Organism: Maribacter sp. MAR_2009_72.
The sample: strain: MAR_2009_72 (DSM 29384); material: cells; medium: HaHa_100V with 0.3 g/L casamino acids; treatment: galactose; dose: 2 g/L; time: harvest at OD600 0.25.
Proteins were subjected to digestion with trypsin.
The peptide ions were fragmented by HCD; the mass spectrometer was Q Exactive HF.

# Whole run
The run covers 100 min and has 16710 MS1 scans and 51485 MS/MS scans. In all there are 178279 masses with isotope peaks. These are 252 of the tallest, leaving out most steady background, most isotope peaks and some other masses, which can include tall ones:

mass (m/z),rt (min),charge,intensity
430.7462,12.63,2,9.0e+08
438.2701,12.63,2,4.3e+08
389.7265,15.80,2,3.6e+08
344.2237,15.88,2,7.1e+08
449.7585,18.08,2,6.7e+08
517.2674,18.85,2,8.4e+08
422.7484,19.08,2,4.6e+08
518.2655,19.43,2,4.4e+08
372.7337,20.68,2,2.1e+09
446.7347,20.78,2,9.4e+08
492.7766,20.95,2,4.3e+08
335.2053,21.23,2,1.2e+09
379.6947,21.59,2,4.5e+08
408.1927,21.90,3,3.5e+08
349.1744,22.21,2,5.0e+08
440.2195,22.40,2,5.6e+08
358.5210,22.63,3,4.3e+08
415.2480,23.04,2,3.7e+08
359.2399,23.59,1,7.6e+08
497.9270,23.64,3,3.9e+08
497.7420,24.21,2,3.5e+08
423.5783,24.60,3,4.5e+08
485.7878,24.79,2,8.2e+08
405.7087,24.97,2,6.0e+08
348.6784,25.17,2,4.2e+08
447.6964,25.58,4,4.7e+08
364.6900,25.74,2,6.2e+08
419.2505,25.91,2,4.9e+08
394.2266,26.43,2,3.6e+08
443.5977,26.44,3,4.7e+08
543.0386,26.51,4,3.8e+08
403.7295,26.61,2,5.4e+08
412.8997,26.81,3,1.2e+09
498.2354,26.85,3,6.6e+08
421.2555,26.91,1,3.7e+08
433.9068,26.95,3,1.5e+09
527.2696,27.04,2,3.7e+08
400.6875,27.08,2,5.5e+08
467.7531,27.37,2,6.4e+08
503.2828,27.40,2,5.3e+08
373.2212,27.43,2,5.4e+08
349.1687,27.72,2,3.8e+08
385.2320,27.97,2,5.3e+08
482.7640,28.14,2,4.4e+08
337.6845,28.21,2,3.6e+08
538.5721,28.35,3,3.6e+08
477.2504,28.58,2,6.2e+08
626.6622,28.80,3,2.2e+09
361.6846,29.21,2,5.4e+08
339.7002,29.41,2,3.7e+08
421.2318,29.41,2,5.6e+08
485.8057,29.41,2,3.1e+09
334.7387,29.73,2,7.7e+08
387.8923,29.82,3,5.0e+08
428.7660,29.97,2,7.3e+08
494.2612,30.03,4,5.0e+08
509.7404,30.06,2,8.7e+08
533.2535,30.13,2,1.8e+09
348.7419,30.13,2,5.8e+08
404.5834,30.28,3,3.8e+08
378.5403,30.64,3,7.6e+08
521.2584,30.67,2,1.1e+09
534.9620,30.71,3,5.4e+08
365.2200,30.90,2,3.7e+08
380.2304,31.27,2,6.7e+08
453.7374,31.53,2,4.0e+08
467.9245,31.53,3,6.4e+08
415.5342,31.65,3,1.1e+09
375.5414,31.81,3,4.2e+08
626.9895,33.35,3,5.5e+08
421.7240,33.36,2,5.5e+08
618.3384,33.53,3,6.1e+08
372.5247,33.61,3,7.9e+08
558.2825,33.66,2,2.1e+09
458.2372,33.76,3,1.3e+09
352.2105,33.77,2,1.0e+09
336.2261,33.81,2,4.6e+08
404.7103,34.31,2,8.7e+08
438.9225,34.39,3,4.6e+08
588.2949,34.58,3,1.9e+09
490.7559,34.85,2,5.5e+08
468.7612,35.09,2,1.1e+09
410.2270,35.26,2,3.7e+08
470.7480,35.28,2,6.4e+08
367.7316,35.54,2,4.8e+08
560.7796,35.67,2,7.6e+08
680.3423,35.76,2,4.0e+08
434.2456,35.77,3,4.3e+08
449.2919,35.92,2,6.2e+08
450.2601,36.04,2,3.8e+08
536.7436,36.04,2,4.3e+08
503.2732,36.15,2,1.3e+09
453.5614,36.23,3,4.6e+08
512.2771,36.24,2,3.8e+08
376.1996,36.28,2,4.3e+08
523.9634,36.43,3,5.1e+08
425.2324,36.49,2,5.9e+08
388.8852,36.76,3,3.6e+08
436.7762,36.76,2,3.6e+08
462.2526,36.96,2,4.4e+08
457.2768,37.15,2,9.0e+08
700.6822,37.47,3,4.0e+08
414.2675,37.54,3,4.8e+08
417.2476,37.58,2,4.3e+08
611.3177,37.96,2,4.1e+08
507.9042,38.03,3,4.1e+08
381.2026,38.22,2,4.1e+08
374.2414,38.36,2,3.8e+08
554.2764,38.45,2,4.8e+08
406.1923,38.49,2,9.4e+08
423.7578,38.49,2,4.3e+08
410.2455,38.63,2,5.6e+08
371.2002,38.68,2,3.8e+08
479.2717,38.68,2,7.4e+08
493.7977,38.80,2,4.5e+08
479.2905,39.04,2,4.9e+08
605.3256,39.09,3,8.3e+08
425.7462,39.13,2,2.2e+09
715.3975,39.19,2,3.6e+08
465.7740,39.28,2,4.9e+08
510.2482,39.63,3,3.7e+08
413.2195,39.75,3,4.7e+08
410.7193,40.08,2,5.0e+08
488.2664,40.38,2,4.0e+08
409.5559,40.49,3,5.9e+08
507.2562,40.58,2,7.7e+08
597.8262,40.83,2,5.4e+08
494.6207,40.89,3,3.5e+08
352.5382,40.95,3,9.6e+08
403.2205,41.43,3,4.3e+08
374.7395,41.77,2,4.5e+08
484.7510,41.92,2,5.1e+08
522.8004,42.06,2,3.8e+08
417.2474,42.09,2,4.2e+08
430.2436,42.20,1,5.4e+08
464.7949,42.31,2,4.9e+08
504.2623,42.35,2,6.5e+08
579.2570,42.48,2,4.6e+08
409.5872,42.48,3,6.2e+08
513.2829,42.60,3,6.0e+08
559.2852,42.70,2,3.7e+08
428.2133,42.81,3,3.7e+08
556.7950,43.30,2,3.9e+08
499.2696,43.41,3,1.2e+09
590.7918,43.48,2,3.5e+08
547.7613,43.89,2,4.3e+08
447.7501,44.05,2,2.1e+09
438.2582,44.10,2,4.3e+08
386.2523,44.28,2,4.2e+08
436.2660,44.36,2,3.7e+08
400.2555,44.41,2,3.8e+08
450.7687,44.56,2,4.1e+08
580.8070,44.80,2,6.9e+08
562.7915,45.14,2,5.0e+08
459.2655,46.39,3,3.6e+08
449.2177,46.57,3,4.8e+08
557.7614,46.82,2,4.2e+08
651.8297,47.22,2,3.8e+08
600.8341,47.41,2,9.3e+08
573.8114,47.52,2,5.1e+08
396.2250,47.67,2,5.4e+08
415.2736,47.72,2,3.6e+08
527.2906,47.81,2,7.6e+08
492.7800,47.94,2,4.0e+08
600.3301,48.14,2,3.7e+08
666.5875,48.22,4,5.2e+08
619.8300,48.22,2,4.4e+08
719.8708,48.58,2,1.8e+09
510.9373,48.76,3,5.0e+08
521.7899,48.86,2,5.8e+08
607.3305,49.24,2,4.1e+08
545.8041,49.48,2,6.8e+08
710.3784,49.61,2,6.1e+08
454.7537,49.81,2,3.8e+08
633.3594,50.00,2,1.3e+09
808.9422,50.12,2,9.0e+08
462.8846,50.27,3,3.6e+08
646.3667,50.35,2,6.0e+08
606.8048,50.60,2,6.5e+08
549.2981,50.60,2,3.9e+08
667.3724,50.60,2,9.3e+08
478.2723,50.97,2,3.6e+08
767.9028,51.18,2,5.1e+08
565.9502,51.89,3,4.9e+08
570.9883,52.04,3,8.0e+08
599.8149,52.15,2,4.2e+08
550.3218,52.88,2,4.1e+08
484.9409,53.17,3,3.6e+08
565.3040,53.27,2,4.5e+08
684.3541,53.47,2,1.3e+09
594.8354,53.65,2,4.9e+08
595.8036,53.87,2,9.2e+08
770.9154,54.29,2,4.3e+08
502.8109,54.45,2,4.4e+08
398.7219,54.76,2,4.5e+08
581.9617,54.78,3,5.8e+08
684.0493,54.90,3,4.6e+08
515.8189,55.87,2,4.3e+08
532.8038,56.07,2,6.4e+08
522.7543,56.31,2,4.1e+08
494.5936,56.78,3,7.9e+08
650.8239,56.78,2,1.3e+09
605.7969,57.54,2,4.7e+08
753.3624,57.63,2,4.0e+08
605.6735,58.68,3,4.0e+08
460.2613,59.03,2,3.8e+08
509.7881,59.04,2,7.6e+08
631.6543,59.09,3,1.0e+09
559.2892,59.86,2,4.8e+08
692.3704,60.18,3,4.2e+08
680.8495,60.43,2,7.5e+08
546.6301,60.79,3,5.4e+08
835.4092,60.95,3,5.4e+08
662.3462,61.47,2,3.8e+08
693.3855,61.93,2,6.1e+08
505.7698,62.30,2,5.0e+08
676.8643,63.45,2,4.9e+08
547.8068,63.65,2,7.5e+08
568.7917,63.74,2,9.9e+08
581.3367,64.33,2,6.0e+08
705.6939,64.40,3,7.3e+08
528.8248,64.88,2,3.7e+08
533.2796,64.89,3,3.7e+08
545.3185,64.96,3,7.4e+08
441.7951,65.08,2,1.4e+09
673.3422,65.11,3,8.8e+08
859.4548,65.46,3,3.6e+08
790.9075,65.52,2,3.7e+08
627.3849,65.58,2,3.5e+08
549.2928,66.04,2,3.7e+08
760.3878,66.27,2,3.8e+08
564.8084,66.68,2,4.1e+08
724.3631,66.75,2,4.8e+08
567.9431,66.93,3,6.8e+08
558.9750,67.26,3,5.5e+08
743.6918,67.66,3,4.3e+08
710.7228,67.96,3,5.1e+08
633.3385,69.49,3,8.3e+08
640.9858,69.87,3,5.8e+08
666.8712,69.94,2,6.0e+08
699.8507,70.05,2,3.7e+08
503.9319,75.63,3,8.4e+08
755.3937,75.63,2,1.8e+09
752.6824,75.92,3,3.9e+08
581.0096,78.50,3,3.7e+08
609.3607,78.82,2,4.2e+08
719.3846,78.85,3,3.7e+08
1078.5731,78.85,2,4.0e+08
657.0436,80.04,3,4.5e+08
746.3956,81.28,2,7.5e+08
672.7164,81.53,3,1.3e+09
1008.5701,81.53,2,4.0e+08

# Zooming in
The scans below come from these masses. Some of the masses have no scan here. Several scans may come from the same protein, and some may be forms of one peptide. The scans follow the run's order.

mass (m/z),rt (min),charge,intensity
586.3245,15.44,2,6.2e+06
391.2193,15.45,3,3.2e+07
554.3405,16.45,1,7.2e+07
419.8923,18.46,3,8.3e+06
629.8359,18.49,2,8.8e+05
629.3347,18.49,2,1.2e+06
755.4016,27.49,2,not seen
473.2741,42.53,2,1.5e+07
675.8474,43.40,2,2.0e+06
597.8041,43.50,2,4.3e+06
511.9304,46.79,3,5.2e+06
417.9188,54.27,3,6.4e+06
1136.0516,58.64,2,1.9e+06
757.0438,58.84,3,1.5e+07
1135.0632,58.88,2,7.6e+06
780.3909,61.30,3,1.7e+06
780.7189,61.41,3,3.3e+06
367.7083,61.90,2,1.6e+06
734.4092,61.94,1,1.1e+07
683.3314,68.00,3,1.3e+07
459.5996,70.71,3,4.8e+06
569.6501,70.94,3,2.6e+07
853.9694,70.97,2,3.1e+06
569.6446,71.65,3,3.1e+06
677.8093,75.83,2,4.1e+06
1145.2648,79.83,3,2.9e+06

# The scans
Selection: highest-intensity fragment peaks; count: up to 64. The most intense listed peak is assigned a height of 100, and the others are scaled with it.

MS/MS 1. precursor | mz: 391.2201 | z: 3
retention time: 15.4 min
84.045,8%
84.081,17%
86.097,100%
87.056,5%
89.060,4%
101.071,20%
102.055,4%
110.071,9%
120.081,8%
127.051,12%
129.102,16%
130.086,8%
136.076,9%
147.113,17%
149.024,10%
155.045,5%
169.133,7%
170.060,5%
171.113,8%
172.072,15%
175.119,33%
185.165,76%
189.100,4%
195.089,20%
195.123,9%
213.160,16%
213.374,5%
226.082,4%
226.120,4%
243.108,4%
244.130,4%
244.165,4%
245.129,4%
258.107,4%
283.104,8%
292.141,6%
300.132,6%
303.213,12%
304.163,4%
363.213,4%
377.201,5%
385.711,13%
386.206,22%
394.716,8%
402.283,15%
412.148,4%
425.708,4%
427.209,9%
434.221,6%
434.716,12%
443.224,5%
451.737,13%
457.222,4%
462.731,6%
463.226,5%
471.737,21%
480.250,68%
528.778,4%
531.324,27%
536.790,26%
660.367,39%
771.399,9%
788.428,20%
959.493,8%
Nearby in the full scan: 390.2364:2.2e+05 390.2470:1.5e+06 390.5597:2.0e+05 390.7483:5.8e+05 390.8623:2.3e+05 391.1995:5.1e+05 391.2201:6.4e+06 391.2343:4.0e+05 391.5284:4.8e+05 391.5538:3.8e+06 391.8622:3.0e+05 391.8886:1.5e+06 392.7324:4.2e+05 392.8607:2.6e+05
Likeliest peptide: VLGNQEEVKR
Match confidence: high, 99%
Identified fragments:
m/z 84.05: immonium E-H2O
m/z 84.08: immonium K-NH3
m/z 86.10: immonium L/I
m/z 87.06: immonium N
m/z 101.07: immonium Q
m/z 102.06: immonium E
m/z 171.11: int(LG)
m/z 172.07: int(GN)
m/z 175.12: y(1)
m/z 185.17: a(2)
m/z 213.16: b(2)
m/z 243.11: int(NQ)
m/z 258.11: int(QE)
m/z 300.13: int(GNQ)
m/z 303.21: y(2)
m/z 385.71: y(6)-H2O++
m/z 386.21: y(6)-NH3++
m/z 394.72: y(6)++
m/z 402.28: y(3)
m/z 443.22: y(7)-NH3++
m/z 451.74: y(7)++
m/z 471.74: y(8)-NH3++
m/z 480.25: y(8)++
m/z 531.32: y(4)
m/z 536.79: y(9)++
m/z 660.37: y(5)
m/z 771.40: y(6)-NH3
m/z 788.43: y(6)
m/z 959.49: y(8)

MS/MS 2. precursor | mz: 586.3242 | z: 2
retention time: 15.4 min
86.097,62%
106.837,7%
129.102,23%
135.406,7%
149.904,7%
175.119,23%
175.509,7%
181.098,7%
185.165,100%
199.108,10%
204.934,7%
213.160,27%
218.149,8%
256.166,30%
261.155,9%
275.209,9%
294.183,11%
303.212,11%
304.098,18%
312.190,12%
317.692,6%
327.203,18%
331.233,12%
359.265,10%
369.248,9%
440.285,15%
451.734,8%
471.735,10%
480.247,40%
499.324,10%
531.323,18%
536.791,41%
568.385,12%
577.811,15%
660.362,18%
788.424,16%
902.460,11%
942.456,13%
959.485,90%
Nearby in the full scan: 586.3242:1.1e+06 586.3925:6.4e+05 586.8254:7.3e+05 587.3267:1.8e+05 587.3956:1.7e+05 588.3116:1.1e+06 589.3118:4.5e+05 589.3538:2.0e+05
The same neutral mass as scan 1, in a different charge state and at about the same time. Shared peaks include scan 1's y(2), y(4), y(5), y(6), y(7)++, y(8), y(8)++ and y(9)++.
Likeliest peptide: VLGNQEEVKR
Match confidence: high, 99%
Identified fragments:
m/z 86.10: immonium L/I
m/z 175.12: y(1)
m/z 185.17: a(2)
m/z 213.16: b(2)
m/z 303.21: y(2)
m/z 451.73: y(7)++
m/z 471.74: y(8)-NH3++
m/z 480.25: y(8)++
m/z 531.32: y(4)
m/z 536.79: y(9)++
m/z 577.81: precursor-NH3++
m/z 660.36: y(5)
m/z 788.42: y(6)
m/z 902.46: y(7)
m/z 942.46: y(8)-NH3
m/z 959.49: y(8)

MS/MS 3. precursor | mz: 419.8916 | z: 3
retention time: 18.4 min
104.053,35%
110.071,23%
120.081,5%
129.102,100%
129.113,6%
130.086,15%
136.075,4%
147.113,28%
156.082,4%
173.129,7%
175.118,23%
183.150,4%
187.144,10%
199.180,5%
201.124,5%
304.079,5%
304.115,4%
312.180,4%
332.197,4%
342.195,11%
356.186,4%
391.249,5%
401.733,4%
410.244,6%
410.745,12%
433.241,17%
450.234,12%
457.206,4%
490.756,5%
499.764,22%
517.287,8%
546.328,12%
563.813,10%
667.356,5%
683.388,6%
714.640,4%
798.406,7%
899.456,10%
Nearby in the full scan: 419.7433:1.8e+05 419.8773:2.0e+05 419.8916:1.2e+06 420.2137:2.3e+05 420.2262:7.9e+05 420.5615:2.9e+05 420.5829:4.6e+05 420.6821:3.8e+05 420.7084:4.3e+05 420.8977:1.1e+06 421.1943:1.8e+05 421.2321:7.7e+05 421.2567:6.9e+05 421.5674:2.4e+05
Likeliest peptide: MKVTDHITNAK
Match confidence: high, 99%
From: Methylenetetrahydrofolate reductase (SAMN05192540_0391, A0A1H4JI92, Maribacter dokdonensis)
Identified fragments:
m/z 104.05: immonium M
m/z 110.07: immonium H
m/z 129.10: y(1)-H2O
m/z 130.09: y(1)-NH3
m/z 147.11: y(1)
m/z 201.12: y(2)-NH3
m/z 332.20: y(3)
m/z 342.20: y(6)++
m/z 433.24: y(4)
m/z 450.23: y(8)++
m/z 490.76: y(9)-H2O++
m/z 499.76: y(9)++
m/z 546.33: y(5)
m/z 563.81: y(10)++
m/z 683.39: y(6)
m/z 798.41: y(7)
m/z 899.46: y(8)

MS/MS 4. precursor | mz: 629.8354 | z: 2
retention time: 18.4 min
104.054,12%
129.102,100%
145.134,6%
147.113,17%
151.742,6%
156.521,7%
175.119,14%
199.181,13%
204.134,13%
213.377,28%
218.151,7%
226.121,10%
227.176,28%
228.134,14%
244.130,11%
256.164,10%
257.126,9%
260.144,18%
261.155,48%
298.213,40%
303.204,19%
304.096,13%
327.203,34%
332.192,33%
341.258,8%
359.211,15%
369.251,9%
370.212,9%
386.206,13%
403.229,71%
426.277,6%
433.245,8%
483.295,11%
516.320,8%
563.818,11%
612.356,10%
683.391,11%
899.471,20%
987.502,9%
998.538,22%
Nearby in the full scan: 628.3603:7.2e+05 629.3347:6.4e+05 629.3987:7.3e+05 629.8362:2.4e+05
Likeliest peptide: MKVTDHITNAK isolated at M+1
Match confidence: high, 99%
From: Methylenetetrahydrofolate reductase (SAMN05192540_0391, A0A1H4JI92, Maribacter dokdonensis)
Identified fragments:
m/z 104.05: immonium M
m/z 129.10: y(1)-H2O
m/z 147.11: y(1)
m/z 218.15: y(2)
m/z 260.14: b(2)
m/z 332.19: y(3)
m/z 359.21: b(3)
m/z 433.25: y(4)
m/z 563.82: y(10)++
m/z 683.39: y(6)
m/z 899.47: y(8)
m/z 998.54: y(9)

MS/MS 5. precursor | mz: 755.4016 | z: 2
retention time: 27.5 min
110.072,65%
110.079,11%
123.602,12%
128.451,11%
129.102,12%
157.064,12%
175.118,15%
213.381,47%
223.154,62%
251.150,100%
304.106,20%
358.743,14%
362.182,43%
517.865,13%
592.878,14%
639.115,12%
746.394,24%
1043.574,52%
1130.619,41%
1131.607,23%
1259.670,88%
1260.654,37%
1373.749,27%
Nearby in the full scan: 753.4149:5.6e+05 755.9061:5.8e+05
Likeliest peptide: HLESPSLQSDLKR
Match confidence: fairly high, 90%
From: Methylenetetrahydrofolate reductase (SAMN05192540_0391, A0A1H4JI92, Maribacter dokdonensis)
Identified fragments:
m/z 110.07: immonium H
m/z 175.12: y(1)
m/z 223.15: a(2)
m/z 251.15: b(2)
m/z 362.18: b(3)-H2O
m/z 746.39: precursor-H2O++
m/z 1043.57: y(9)
m/z 1130.62: y(10)
m/z 1259.67: y(11)

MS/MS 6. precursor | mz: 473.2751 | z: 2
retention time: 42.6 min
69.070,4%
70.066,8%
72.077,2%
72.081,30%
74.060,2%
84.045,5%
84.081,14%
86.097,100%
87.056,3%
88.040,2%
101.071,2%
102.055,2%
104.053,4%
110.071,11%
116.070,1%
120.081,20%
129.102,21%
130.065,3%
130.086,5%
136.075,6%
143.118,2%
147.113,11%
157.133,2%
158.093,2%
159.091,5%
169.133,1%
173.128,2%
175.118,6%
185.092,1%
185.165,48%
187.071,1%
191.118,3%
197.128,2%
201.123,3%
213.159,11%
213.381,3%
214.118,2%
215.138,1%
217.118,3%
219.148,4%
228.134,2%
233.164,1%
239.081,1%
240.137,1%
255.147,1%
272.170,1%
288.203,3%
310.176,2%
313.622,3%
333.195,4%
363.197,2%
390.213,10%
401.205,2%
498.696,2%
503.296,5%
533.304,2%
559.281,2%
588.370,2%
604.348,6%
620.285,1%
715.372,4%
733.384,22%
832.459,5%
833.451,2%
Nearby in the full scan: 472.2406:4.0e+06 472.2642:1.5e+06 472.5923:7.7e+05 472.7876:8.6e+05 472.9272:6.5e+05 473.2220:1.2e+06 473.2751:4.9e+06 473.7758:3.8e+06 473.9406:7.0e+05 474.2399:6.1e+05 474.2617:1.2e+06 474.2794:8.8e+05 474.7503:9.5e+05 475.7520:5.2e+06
Likeliest peptide: IVETIGWK
Match confidence: fairly high, 85%
Lower-ranked matches: LVETIGWK [very low, 15%]
From: Uncharacterized protein (CJ263_05120, A0A223V2M4, Maribacter cobaltidurans)
Identified fragments for the first candidate:
m/z 72.08: immonium V
m/z 74.06: immonium T
m/z 84.05: immonium E-H2O
m/z 84.08: immonium K-NH3
m/z 86.10: immonium L/I
m/z 102.06: immonium E
m/z 129.10: y(1)-H2O
m/z 130.09: y(1)-NH3
m/z 147.11: y(1)
m/z 159.09: immonium W
m/z 185.17: a(2)
m/z 197.13: int(TI-H2O)
m/z 213.16: b(2)
m/z 215.14: int(TI)
m/z 333.20: y(2)
m/z 390.21: y(3)
m/z 401.21: int(ETIG)
m/z 503.30: y(4)
m/z 604.35: y(5)
m/z 715.37: y(6)-H2O
m/z 733.38: y(6)
m/z 832.46: y(7)

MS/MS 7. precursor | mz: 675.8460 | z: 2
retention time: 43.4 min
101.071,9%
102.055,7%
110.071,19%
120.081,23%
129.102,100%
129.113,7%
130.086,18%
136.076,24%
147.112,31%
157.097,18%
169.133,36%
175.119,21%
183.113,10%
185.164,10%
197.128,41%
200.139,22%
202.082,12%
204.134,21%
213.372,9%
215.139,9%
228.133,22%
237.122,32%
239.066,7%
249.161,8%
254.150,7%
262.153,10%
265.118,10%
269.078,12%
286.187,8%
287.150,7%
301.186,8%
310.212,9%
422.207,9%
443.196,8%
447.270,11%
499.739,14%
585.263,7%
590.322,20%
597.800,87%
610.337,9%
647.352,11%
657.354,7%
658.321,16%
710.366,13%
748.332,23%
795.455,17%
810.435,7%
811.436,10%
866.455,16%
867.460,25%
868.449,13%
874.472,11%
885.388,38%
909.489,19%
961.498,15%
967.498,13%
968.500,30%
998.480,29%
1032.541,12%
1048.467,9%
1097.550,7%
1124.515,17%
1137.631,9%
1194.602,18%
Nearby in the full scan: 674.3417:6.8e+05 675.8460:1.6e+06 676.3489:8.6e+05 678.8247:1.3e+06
Likeliest peptide: GVPVLHYYSMGK
Match confidence: high, 99%
From: Methylenetetrahydrofolate reductase (SAMN05192540_0391, A0A1H4JI92, Maribacter dokdonensis)
Identified fragments:
m/z 110.07: immonium H
m/z 129.10: a(2)
m/z 130.09: y(1)-NH3
m/z 136.08: immonium Y
m/z 147.11: y(1)
m/z 157.10: b(2)
m/z 169.13: int(VP-CO)
m/z 197.13: int(VP)
m/z 204.13: y(2)
m/z 254.15: b(3)
m/z 310.21: int(PVL)
m/z 422.21: y(4)
m/z 443.20: y(7)++
m/z 447.27: int(PVLH)
m/z 499.74: y(8)++
m/z 585.26: y(5)
m/z 597.80: y(10)++
m/z 610.34: int(PVLHY)
m/z 748.33: y(6)
m/z 885.39: y(7)
m/z 998.48: y(8)
m/z 1097.55: y(9)
m/z 1194.60: y(10)

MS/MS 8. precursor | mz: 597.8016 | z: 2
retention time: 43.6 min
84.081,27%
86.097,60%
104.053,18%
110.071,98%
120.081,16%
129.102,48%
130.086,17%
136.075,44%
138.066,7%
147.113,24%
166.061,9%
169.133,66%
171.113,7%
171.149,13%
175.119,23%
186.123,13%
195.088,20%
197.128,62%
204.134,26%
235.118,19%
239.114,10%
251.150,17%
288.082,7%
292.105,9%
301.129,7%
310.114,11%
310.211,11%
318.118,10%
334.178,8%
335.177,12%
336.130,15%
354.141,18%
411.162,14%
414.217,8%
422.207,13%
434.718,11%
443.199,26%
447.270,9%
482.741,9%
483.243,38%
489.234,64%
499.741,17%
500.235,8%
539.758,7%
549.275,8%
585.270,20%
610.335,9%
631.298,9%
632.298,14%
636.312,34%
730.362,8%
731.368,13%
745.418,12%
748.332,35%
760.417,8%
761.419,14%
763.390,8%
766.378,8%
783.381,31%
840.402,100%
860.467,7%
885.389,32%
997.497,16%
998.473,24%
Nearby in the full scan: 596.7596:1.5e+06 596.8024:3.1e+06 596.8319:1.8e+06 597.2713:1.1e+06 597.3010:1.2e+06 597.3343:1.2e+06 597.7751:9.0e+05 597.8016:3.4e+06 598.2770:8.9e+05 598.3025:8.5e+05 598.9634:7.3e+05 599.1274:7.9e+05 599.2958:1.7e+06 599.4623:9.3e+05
Against scan 7, the neutral mass is about 156.09 Da lighter. The peaks in common include scan 7's y(2), y(4), y(5), y(6), y(7), y(7)++, y(8) and y(8)++.
Likeliest peptide: PVLHYYSMGK
Match confidence: high, 99%
From: Methylenetetrahydrofolate reductase (SAMN05192540_0391, A0A1H4JI92, Maribacter dokdonensis)
Identified fragments:
m/z 84.08: immonium K-NH3
m/z 86.10: immonium L/I
m/z 104.05: immonium M
m/z 110.07: immonium H
m/z 129.10: y(1)-H2O
m/z 130.09: y(1)-NH3
m/z 136.08: immonium Y
m/z 147.11: y(1)
m/z 169.13: a(2)
m/z 186.12: y(2)-H2O
m/z 197.13: b(2)
m/z 204.13: y(2)
m/z 251.15: int(LH)
m/z 301.13: int(HY)
m/z 310.21: b(3)
m/z 335.18: y(3)
m/z 422.21: y(4)
m/z 443.20: y(7)++
m/z 447.27: b(4)
m/z 499.74: y(8)++
m/z 549.28: y(9)++
m/z 585.27: y(5)
m/z 610.34: b(5)
m/z 748.33: y(6)
m/z 885.39: y(7)
m/z 998.47: y(8)

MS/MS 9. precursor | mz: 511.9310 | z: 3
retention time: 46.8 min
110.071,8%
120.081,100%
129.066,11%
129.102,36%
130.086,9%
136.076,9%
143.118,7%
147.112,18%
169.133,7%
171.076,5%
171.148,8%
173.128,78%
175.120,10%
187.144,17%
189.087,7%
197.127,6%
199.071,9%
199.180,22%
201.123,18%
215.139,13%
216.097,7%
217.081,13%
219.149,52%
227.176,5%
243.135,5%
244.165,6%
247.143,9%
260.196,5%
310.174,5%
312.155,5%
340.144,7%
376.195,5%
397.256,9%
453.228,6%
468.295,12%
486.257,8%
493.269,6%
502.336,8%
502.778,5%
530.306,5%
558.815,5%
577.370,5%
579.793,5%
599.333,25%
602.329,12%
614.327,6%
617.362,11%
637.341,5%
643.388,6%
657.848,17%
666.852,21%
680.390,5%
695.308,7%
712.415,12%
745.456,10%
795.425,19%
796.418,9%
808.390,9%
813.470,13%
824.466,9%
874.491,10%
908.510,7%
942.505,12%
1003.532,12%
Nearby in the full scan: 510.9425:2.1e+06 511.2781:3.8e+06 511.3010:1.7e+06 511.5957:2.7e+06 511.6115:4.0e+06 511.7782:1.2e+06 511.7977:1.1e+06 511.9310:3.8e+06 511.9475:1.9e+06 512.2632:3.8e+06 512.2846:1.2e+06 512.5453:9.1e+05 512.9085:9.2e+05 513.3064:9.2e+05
Likeliest peptide: FVGASEETIMAHIK isolated at M+1
Match confidence: high, 99%
Identified fragments:
m/z 110.07: immonium H
m/z 120.08: immonium F
m/z 129.10: y(1)-H2O
m/z 130.09: y(1)-NH3
m/z 147.11: y(1)
m/z 216.10: int(GAS)
m/z 219.15: a(2)
m/z 247.14: b(2)
m/z 260.20: y(2)
m/z 340.14: int(MAH)
m/z 397.26: y(3)
m/z 453.23: int(IMAH)
m/z 468.30: y(4)
m/z 579.79: y(10)++
m/z 599.33: y(5)
m/z 712.42: y(6)
m/z 813.47: y(7)
m/z 942.51: y(8)

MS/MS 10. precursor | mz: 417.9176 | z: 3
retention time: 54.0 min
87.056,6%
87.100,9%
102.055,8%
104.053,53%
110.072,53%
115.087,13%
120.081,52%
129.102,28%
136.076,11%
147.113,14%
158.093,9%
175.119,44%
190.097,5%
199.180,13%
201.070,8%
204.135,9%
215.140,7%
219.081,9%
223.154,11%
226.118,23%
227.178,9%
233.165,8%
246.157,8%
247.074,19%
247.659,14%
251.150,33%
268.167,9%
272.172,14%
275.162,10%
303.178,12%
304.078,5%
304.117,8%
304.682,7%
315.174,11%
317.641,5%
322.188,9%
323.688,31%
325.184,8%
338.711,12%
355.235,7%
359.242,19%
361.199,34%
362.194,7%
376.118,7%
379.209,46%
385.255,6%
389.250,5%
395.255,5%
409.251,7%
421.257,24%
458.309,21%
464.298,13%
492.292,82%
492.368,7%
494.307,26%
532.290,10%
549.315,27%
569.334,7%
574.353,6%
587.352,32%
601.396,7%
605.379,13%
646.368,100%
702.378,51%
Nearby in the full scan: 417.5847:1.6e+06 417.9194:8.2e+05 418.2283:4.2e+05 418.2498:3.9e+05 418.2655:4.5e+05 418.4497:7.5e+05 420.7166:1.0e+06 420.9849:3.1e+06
Likeliest peptide: HLQLLPQVFR isolated at M+1
Match confidence: high, 99%
From: a variant or close relative of Methylenetetrahydrofolate reductase (SAMN05192540_0391, A0A1H4JI92, Maribacter dokdonensis)
Identified fragments:
m/z 110.07: immonium H
m/z 120.08: immonium F
m/z 158.09: y(1)-NH3
m/z 175.12: y(1)
m/z 199.18: int(LL-CO)
m/z 223.15: a(2)
m/z 226.12: int(PQ)
m/z 227.18: int(LL)
m/z 251.15: b(2)
m/z 275.16: y(4)++
m/z 315.17: y(5)-NH3++
m/z 322.19: y(2)
m/z 323.69: y(5)++
m/z 355.24: int(LQL)
m/z 361.20: b(3)-H2O
m/z 379.21: b(3)
m/z 421.26: y(3)
m/z 464.30: a(4)
m/z 492.29: b(4)
m/z 532.29: y(4)-NH3
m/z 549.32: y(4)
m/z 605.38: b(5)
m/z 646.37: y(5)

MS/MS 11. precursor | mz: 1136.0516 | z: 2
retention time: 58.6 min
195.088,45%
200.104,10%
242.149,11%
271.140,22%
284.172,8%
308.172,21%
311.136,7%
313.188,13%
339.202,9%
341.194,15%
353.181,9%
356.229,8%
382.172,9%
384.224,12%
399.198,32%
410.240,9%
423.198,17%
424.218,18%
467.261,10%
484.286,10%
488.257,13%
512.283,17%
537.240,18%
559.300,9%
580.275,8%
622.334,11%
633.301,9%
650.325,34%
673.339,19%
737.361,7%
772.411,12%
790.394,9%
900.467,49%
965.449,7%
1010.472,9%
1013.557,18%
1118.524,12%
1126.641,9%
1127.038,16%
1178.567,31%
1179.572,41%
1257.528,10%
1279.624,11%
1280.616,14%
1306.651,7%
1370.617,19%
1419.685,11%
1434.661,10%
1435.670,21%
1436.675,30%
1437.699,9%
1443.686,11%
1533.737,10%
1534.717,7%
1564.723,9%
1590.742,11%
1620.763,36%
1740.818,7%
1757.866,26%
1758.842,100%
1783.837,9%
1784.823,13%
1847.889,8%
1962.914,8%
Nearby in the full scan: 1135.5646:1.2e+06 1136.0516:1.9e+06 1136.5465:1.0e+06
Likeliest peptide: AAQAGIPAFYTPAGYGTEVAEGK isolated at M+2
Match confidence: medium, 80%
Lower-ranked matches: anything else [very low, 20%]
Identified fragments:
m/z 242.15: int(AGI)
m/z 271.14: b(3)
m/z 339.20: int(AGIP)
m/z 382.17: b(5)-NH3
m/z 399.20: b(5)
m/z 484.29: a(6)
m/z 512.28: b(6)
m/z 580.28: int(PAFYT)
m/z 790.39: y(8)
m/z 1010.47: y(10)
m/z 1178.57: y(12)
m/z 1179.57: y(12) iso1
m/z 1279.62: y(13)
m/z 1620.76: b(17)-NH3
m/z 1740.82: y(17)-NH3
m/z 1847.89: b(19)-H2O

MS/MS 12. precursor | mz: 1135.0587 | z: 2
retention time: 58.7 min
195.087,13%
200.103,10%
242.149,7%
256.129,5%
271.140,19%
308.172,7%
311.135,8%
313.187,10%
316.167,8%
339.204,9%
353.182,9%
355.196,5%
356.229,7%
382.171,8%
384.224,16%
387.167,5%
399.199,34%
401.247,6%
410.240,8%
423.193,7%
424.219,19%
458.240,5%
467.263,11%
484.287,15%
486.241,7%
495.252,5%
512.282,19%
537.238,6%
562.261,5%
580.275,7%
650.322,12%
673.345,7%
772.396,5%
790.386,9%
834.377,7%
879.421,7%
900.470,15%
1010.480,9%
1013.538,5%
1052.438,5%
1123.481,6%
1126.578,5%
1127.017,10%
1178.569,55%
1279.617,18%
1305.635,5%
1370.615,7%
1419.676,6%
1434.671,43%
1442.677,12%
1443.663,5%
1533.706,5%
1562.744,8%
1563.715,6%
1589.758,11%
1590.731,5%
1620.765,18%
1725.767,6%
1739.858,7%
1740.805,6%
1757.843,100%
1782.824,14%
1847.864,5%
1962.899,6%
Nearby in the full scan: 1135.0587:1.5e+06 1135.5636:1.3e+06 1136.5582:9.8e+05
Likeliest peptide: AAQAGIPAFYTPAGYGTEVAEGK
Match confidence: fairly high, 90%
Identified fragments:
m/z 200.10: int(AQ)
m/z 242.15: int(AGI)
m/z 271.14: b(3)
m/z 316.17: int(PAF)
m/z 339.20: int(AGIP)
m/z 382.17: b(5)-NH3
m/z 399.20: b(5)
m/z 484.29: a(6)
m/z 495.25: b(6)-NH3
m/z 512.28: b(6)
m/z 580.28: int(PAFYT)
m/z 790.39: y(8)
m/z 879.42: y(17)++
m/z 1010.48: y(10)
m/z 1178.57: y(12)
m/z 1279.62: y(13)
m/z 1442.68: y(14)
m/z 1589.76: y(15)
m/z 1620.77: b(17)-NH3
m/z 1740.81: y(17)-NH3
m/z 1757.84: y(17)

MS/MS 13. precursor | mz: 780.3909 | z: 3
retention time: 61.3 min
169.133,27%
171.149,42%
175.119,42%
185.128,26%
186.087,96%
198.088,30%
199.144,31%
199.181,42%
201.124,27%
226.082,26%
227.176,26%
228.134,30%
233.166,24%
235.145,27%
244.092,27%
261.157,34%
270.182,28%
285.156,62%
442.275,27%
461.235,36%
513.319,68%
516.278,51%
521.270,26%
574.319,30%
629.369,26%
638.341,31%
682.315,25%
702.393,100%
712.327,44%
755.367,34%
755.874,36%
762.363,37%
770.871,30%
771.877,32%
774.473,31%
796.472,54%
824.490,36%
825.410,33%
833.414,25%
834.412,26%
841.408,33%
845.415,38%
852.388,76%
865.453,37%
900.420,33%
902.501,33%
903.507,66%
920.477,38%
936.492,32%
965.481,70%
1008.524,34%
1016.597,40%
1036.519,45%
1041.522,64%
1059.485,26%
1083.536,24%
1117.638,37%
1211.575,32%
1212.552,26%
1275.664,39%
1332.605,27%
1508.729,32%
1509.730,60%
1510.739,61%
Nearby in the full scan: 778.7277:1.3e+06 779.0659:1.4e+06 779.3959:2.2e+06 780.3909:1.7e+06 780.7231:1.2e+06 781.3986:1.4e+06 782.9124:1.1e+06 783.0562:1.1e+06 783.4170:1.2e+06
Likeliest peptide: DPSAAGNVITDLGSPVNANDAVNK
Match confidence: medium, 80%
Lower-ranked matches: anything else [very low, 20%]
Identified fragments:
m/z 261.16: y(2)
m/z 521.27: y(10)++
m/z 712.33: b(8)
m/z 825.41: b(9)
m/z 845.42: y(8)
m/z 1041.52: y(10)
m/z 1211.58: b(13)

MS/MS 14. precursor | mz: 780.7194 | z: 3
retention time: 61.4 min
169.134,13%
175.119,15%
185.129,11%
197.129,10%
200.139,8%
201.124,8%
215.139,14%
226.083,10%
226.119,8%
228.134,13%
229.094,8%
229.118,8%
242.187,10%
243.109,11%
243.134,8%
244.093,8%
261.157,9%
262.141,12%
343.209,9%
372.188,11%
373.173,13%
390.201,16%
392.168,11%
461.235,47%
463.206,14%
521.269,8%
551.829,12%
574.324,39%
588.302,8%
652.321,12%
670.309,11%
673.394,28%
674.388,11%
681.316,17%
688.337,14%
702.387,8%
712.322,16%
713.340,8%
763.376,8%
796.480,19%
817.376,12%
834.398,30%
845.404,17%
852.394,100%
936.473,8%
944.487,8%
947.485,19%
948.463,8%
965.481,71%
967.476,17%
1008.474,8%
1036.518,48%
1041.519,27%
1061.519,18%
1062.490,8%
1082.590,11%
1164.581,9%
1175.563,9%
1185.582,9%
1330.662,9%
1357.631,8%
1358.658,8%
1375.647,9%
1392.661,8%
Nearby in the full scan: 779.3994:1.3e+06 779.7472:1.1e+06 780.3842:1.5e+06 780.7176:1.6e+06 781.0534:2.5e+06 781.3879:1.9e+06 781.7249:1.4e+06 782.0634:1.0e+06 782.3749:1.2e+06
Likeliest peptide: DPSAAGNVITDLGSPVNANDAVNK isolated at M+1
Match confidence: fairly high, 85%
Lower-ranked matches: anything else [very low, 15%]
Identified fragments:
m/z 261.16: y(2)
m/z 521.27: y(10)++
m/z 712.32: b(8)
m/z 845.40: y(8)
m/z 944.49: y(9)
m/z 1041.52: y(10)
m/z 1185.58: y(12)

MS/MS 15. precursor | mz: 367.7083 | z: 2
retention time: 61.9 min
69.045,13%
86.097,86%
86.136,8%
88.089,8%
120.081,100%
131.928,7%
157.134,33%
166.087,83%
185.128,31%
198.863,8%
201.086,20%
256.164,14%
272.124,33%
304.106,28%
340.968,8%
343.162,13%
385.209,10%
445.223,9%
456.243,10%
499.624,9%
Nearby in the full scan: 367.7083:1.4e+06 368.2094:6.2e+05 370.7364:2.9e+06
Likeliest peptide: AIAEALF
Match confidence: high, 98%
From: Methylenetetrahydrofolate reductase (SAMN05192540_0391, A0A1H4JI92, Maribacter dokdonensis)
Identified fragments:
m/z 86.10: immonium L/I
m/z 120.08: immonium F
m/z 157.13: a(2)
m/z 166.09: y(1)
m/z 185.13: b(2)
m/z 201.09: int(AE)
m/z 256.16: b(3)
m/z 272.12: int(AEA)
m/z 385.21: b(4)
m/z 456.24: b(5)

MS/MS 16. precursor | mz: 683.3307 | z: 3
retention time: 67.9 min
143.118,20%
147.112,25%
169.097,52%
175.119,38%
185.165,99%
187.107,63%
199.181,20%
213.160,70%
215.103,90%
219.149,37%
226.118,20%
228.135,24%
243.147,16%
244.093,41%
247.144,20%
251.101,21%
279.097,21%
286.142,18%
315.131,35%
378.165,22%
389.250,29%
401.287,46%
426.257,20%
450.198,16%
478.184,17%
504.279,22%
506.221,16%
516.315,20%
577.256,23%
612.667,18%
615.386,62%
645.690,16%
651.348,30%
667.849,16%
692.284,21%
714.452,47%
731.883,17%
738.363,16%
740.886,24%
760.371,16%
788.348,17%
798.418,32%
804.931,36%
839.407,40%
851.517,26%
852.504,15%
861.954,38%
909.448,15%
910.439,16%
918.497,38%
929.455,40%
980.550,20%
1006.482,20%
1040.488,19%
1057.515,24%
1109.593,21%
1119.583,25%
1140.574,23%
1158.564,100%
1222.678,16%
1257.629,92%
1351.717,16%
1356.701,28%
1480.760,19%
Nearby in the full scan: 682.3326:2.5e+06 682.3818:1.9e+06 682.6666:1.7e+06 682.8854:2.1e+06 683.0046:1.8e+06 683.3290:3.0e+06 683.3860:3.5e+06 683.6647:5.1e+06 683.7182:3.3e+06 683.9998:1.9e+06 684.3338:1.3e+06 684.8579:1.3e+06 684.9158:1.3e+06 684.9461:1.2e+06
Likeliest peptide: VDAGADYVVTQMFFDNKK
Match confidence: high, 99%
From: Methylenetetrahydrofolate reductase (SAMN05192540_0391, A0A1H4JI92, Maribacter dokdonensis)
Identified fragments:
m/z 147.11: y(1)
m/z 187.11: a(2)
m/z 215.10: b(2)
m/z 244.09: int(DAG)
m/z 286.14: b(3)
m/z 315.13: int(DAGA)
m/z 378.17: int(DYV)
m/z 389.25: y(3)
m/z 504.28: y(4)
m/z 651.35: y(5)
m/z 692.28: b(7)
m/z 798.42: y(6)
m/z 929.46: y(7)
m/z 1040.49: y(8)-NH3
m/z 1057.52: y(8)
m/z 1158.56: y(9)
m/z 1257.63: y(10)
m/z 1356.70: y(11)

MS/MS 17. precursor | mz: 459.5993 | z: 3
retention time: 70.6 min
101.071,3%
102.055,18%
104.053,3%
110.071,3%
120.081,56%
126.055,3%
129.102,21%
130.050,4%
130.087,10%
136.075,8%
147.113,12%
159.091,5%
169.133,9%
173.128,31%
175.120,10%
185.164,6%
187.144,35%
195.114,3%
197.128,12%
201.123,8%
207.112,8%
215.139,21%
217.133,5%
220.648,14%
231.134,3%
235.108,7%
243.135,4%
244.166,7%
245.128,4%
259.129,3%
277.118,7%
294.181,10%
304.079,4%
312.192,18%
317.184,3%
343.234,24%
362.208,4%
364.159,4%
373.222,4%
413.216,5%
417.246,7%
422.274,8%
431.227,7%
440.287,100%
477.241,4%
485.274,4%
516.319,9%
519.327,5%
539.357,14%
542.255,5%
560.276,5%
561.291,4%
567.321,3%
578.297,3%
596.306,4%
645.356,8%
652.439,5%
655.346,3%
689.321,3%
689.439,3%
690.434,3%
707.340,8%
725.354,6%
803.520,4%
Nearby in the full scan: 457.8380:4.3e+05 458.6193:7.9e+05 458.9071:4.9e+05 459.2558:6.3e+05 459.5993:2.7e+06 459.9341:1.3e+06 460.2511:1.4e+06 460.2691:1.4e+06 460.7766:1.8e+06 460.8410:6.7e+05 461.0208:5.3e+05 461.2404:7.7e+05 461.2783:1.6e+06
Likeliest peptide: TLFSFEIVPPVK
Match confidence: high, 99%
From: Methylenetetrahydrofolate reductase (SAMN05192540_0391, A0A1H4JI92, Maribacter dokdonensis)
Identified fragments:
m/z 102.06: immonium E
m/z 120.08: immonium F
m/z 129.10: y(1)-H2O
m/z 130.09: y(1)-NH3
m/z 147.11: y(1)
m/z 187.14: a(2)
m/z 195.11: int(PP)
m/z 197.13: b(2)-H2O
m/z 207.11: int(FS-CO)
m/z 215.14: b(2)
m/z 220.65: y(4)++
m/z 235.11: int(FS)
m/z 243.14: int(EI)
m/z 277.12: int(FE)
m/z 294.18: int(VPP)
m/z 343.23: y(3)
m/z 362.21: b(3)
m/z 422.27: y(4)-H2O
m/z 431.23: b(4)-H2O
m/z 440.29: y(4)
m/z 539.36: y(5)
m/z 578.30: b(5)-H2O
m/z 596.31: b(5)
m/z 652.44: y(6)
m/z 707.34: b(6)-H2O
m/z 725.35: b(6)

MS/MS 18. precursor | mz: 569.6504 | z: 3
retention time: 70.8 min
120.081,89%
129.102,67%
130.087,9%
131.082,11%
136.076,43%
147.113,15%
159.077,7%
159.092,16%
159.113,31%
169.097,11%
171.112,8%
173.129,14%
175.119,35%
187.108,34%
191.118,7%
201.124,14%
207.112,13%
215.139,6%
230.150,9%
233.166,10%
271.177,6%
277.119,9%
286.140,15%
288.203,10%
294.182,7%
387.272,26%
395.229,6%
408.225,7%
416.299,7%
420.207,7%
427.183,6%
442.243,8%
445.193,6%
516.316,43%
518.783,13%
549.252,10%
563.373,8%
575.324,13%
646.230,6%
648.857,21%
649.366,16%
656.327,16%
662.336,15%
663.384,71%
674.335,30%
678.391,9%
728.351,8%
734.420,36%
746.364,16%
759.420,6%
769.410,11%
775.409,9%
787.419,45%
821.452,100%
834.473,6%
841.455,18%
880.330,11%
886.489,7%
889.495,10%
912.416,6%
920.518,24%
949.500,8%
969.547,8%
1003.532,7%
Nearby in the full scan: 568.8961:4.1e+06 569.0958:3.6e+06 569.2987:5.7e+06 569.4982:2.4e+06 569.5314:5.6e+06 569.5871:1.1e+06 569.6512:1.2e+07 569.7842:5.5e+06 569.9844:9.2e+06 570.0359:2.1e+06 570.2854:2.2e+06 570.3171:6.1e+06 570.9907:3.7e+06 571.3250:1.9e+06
Likeliest peptide: TKIDESIVSAFEVLR
Match confidence: high, 99%
Identified fragments:
m/z 120.08: immonium F
m/z 131.08: int(SA-CO)
m/z 159.08: int(SA)
m/z 159.11: int(VS-CO)
m/z 169.10: int(VS-H2O)
m/z 173.13: int(SI-CO)
m/z 175.12: y(1)
m/z 187.11: int(VS)
m/z 201.12: int(SI)
m/z 230.15: b(2)
m/z 271.18: y(2)-NH3
m/z 277.12: int(FE)
m/z 288.20: y(2)
m/z 387.27: y(3)
m/z 445.19: int(IDES)
m/z 516.32: y(4)
m/z 656.33: b(6)-H2O
m/z 663.38: y(5)
m/z 674.34: b(6)
m/z 734.42: y(6)
m/z 759.42: a(7)
m/z 769.41: b(7)-H2O
m/z 787.42: b(7)
m/z 821.45: y(7)
m/z 886.49: b(8)
m/z 920.52: y(8)

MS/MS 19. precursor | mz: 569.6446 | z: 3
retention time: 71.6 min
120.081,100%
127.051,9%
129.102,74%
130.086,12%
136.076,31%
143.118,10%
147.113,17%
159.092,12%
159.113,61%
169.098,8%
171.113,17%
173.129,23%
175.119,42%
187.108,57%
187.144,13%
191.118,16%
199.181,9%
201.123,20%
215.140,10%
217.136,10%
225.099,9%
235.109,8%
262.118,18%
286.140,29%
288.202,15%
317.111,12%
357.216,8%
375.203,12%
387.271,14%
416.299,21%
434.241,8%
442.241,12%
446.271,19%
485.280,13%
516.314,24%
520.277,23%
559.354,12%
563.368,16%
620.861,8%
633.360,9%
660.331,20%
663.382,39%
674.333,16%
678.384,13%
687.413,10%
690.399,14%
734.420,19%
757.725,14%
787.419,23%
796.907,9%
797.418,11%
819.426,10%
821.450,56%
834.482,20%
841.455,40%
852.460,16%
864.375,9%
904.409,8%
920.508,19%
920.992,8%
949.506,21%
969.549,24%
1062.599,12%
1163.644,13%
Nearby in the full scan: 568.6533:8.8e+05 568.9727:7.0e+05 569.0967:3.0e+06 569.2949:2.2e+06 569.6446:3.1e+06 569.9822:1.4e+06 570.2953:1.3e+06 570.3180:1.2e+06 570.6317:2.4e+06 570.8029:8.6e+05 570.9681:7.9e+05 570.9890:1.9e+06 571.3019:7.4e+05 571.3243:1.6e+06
The same precursor as scan 18. Recurring here: that scan's b(7), y(1), y(2), y(3), y(4), y(5), y(6) and y(7).
Likeliest peptide: TKIDESIVSAFEVLR
Match confidence: fairly high, 90%
Identified fragments:
m/z 120.08: immonium F
m/z 175.12: y(1)
m/z 288.20: y(2)
m/z 387.27: y(3)
m/z 516.31: y(4)
m/z 663.38: y(5)
m/z 674.33: b(6)
m/z 734.42: y(6)
m/z 787.42: b(7)
m/z 821.45: y(7)

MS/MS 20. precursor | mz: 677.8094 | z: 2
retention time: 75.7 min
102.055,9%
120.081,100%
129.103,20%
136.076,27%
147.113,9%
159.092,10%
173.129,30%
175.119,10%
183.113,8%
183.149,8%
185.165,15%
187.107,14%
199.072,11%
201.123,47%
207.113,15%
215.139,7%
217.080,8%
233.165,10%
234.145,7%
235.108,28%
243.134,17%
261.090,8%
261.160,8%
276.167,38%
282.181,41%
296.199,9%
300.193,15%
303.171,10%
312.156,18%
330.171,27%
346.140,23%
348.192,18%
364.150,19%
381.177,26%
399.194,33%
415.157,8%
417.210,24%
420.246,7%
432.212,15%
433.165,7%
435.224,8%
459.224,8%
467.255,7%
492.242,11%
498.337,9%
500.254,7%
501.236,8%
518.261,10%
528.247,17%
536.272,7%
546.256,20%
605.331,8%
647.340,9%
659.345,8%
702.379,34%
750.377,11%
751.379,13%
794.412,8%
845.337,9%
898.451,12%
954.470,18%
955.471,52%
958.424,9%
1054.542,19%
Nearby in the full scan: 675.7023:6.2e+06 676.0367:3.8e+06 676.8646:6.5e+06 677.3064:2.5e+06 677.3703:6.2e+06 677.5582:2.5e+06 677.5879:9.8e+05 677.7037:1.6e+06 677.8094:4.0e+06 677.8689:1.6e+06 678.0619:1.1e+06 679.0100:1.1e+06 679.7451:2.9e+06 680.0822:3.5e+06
Likeliest peptide: MENWFPLMMR
Match confidence: low, 45%
Lower-ranked matches: anything else [low, 55%]
Identified fragments:
m/z 102.06: immonium E
m/z 120.08: immonium F
m/z 159.09: immonium W
m/z 175.12: y(1)
m/z 261.09: b(2)
m/z 647.34: y(5)
m/z 794.41: y(6)
Apparently also in the isolation window: VSLVGFGSWSVSK [z=2] - y(1) 147.11, b(2) 187.11, y(2) 234.15, b(3) 300.19, y(4) 420.25, y(7) 750.38, y(9) 954.47

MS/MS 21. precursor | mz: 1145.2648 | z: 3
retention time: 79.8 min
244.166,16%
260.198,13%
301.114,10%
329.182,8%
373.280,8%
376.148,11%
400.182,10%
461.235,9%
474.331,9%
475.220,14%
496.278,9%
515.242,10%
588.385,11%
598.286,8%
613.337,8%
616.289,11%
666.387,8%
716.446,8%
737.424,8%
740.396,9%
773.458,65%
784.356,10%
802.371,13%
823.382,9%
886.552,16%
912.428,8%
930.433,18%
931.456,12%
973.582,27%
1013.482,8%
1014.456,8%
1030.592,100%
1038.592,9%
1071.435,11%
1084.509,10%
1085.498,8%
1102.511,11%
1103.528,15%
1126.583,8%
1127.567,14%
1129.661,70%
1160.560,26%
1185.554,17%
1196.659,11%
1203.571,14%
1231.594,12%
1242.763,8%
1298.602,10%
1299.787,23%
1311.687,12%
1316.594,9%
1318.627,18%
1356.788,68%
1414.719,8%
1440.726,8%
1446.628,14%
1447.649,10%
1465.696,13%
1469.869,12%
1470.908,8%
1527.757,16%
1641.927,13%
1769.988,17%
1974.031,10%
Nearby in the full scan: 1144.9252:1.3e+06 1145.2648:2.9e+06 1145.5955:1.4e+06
Likeliest peptide: IADSQTWQTATMGATVGAGDIGGIVGSIGQNTLLK isolated at M+2
Match confidence: high, 99%
Identified fragments:
m/z 260.20: y(2)
m/z 301.11: int(GAGD)
m/z 329.18: int(NTL)
m/z 373.28: y(3)
m/z 474.33: y(4)
m/z 515.24: b(5)
m/z 598.29: b(6)-H2O
m/z 616.29: b(6)
m/z 773.46: y(7)
m/z 784.36: b(7)-H2O
m/z 802.37: b(7)
m/z 886.55: y(8)
m/z 912.43: b(8)-H2O
m/z 930.43: b(8)
m/z 973.58: y(9)
m/z 1013.48: b(9)-H2O
m/z 1014.46: b(9)-NH3
m/z 1030.59: y(10)
m/z 1084.51: b(10)-H2O
m/z 1085.50: b(10)-NH3
m/z 1102.51: b(10)
m/z 1129.66: y(11)
m/z 1185.55: b(11)-H2O
m/z 1203.57: b(11)
m/z 1242.76: y(12)
m/z 1299.79: y(13)
m/z 1316.59: b(12)-H2O
m/z 1356.79: y(14)
m/z 1469.87: y(15)
m/z 1641.93: y(17)
m/z 1769.99: y(19)

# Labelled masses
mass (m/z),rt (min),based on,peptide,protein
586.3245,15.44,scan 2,VLGNQEEVKR,-
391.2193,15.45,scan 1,VLGNQEEVKR,-
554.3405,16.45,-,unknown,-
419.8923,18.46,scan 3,MKVTDHITNAK,Methylenetetrahydrofolate reductase (A0A1H4JI92)
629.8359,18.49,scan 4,MKVTDHITNAK isolated at M+1,Methylenetetrahydrofolate reductase (A0A1H4JI92)
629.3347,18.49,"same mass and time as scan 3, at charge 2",MKVTDHITNAK,Methylenetetrahydrofolate reductase (A0A1H4JI92)
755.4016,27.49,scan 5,HLESPSLQSDLKR,Methylenetetrahydrofolate reductase (A0A1H4JI92)
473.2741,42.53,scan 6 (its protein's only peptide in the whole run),IVETIGWK,Uncharacterized protein (A0A223V2M4) (rests on one peptide)
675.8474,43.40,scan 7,GVPVLHYYSMGK,Methylenetetrahydrofolate reductase (A0A1H4JI92)
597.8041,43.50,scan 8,PVLHYYSMGK,Methylenetetrahydrofolate reductase (A0A1H4JI92)
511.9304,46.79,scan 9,FVGASEETIMAHIK isolated at M+1,-
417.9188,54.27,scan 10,HLQLLPQVFR isolated at M+1,a variant or close relative of Methylenetetrahydrofolate reductase (A0A1H4JI92)
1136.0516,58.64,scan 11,AAQAGIPAFYTPAGYGTEVAEGK isolated at M+2 (uncertain),-
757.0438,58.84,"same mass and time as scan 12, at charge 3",AAQAGIPAFYTPAGYGTEVAEGK,-
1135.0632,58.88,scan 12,AAQAGIPAFYTPAGYGTEVAEGK,-
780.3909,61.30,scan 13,DPSAAGNVITDLGSPVNANDAVNK (uncertain),-
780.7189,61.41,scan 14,DPSAAGNVITDLGSPVNANDAVNK isolated at M+1,-
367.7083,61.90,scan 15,AIAEALF,Methylenetetrahydrofolate reductase (A0A1H4JI92)
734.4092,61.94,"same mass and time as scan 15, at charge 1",AIAEALF,Methylenetetrahydrofolate reductase (A0A1H4JI92)
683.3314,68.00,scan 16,VDAGADYVVTQMFFDNKK,Methylenetetrahydrofolate reductase (A0A1H4JI92)
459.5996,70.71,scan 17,TLFSFEIVPPVK,Methylenetetrahydrofolate reductase (A0A1H4JI92)
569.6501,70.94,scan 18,TKIDESIVSAFEVLR,-
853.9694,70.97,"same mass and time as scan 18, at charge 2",TKIDESIVSAFEVLR,-
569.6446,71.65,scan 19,TKIDESIVSAFEVLR,-
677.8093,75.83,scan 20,MENWFPLMMR (only a guess),-
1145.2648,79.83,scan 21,IADSQTWQTATMGATVGAGDIGGIVGSIGQNTLLK isolated at M+2,-

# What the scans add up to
- Scans 3, 4, 5, 7, 8, 10, 15, 16 and 17: 8 peptides of Methylenetetrahydrofolate reductase (SAMN05192540_0391, A0A1H4JI92, Maribacter dokdonensis) or of its close relatives.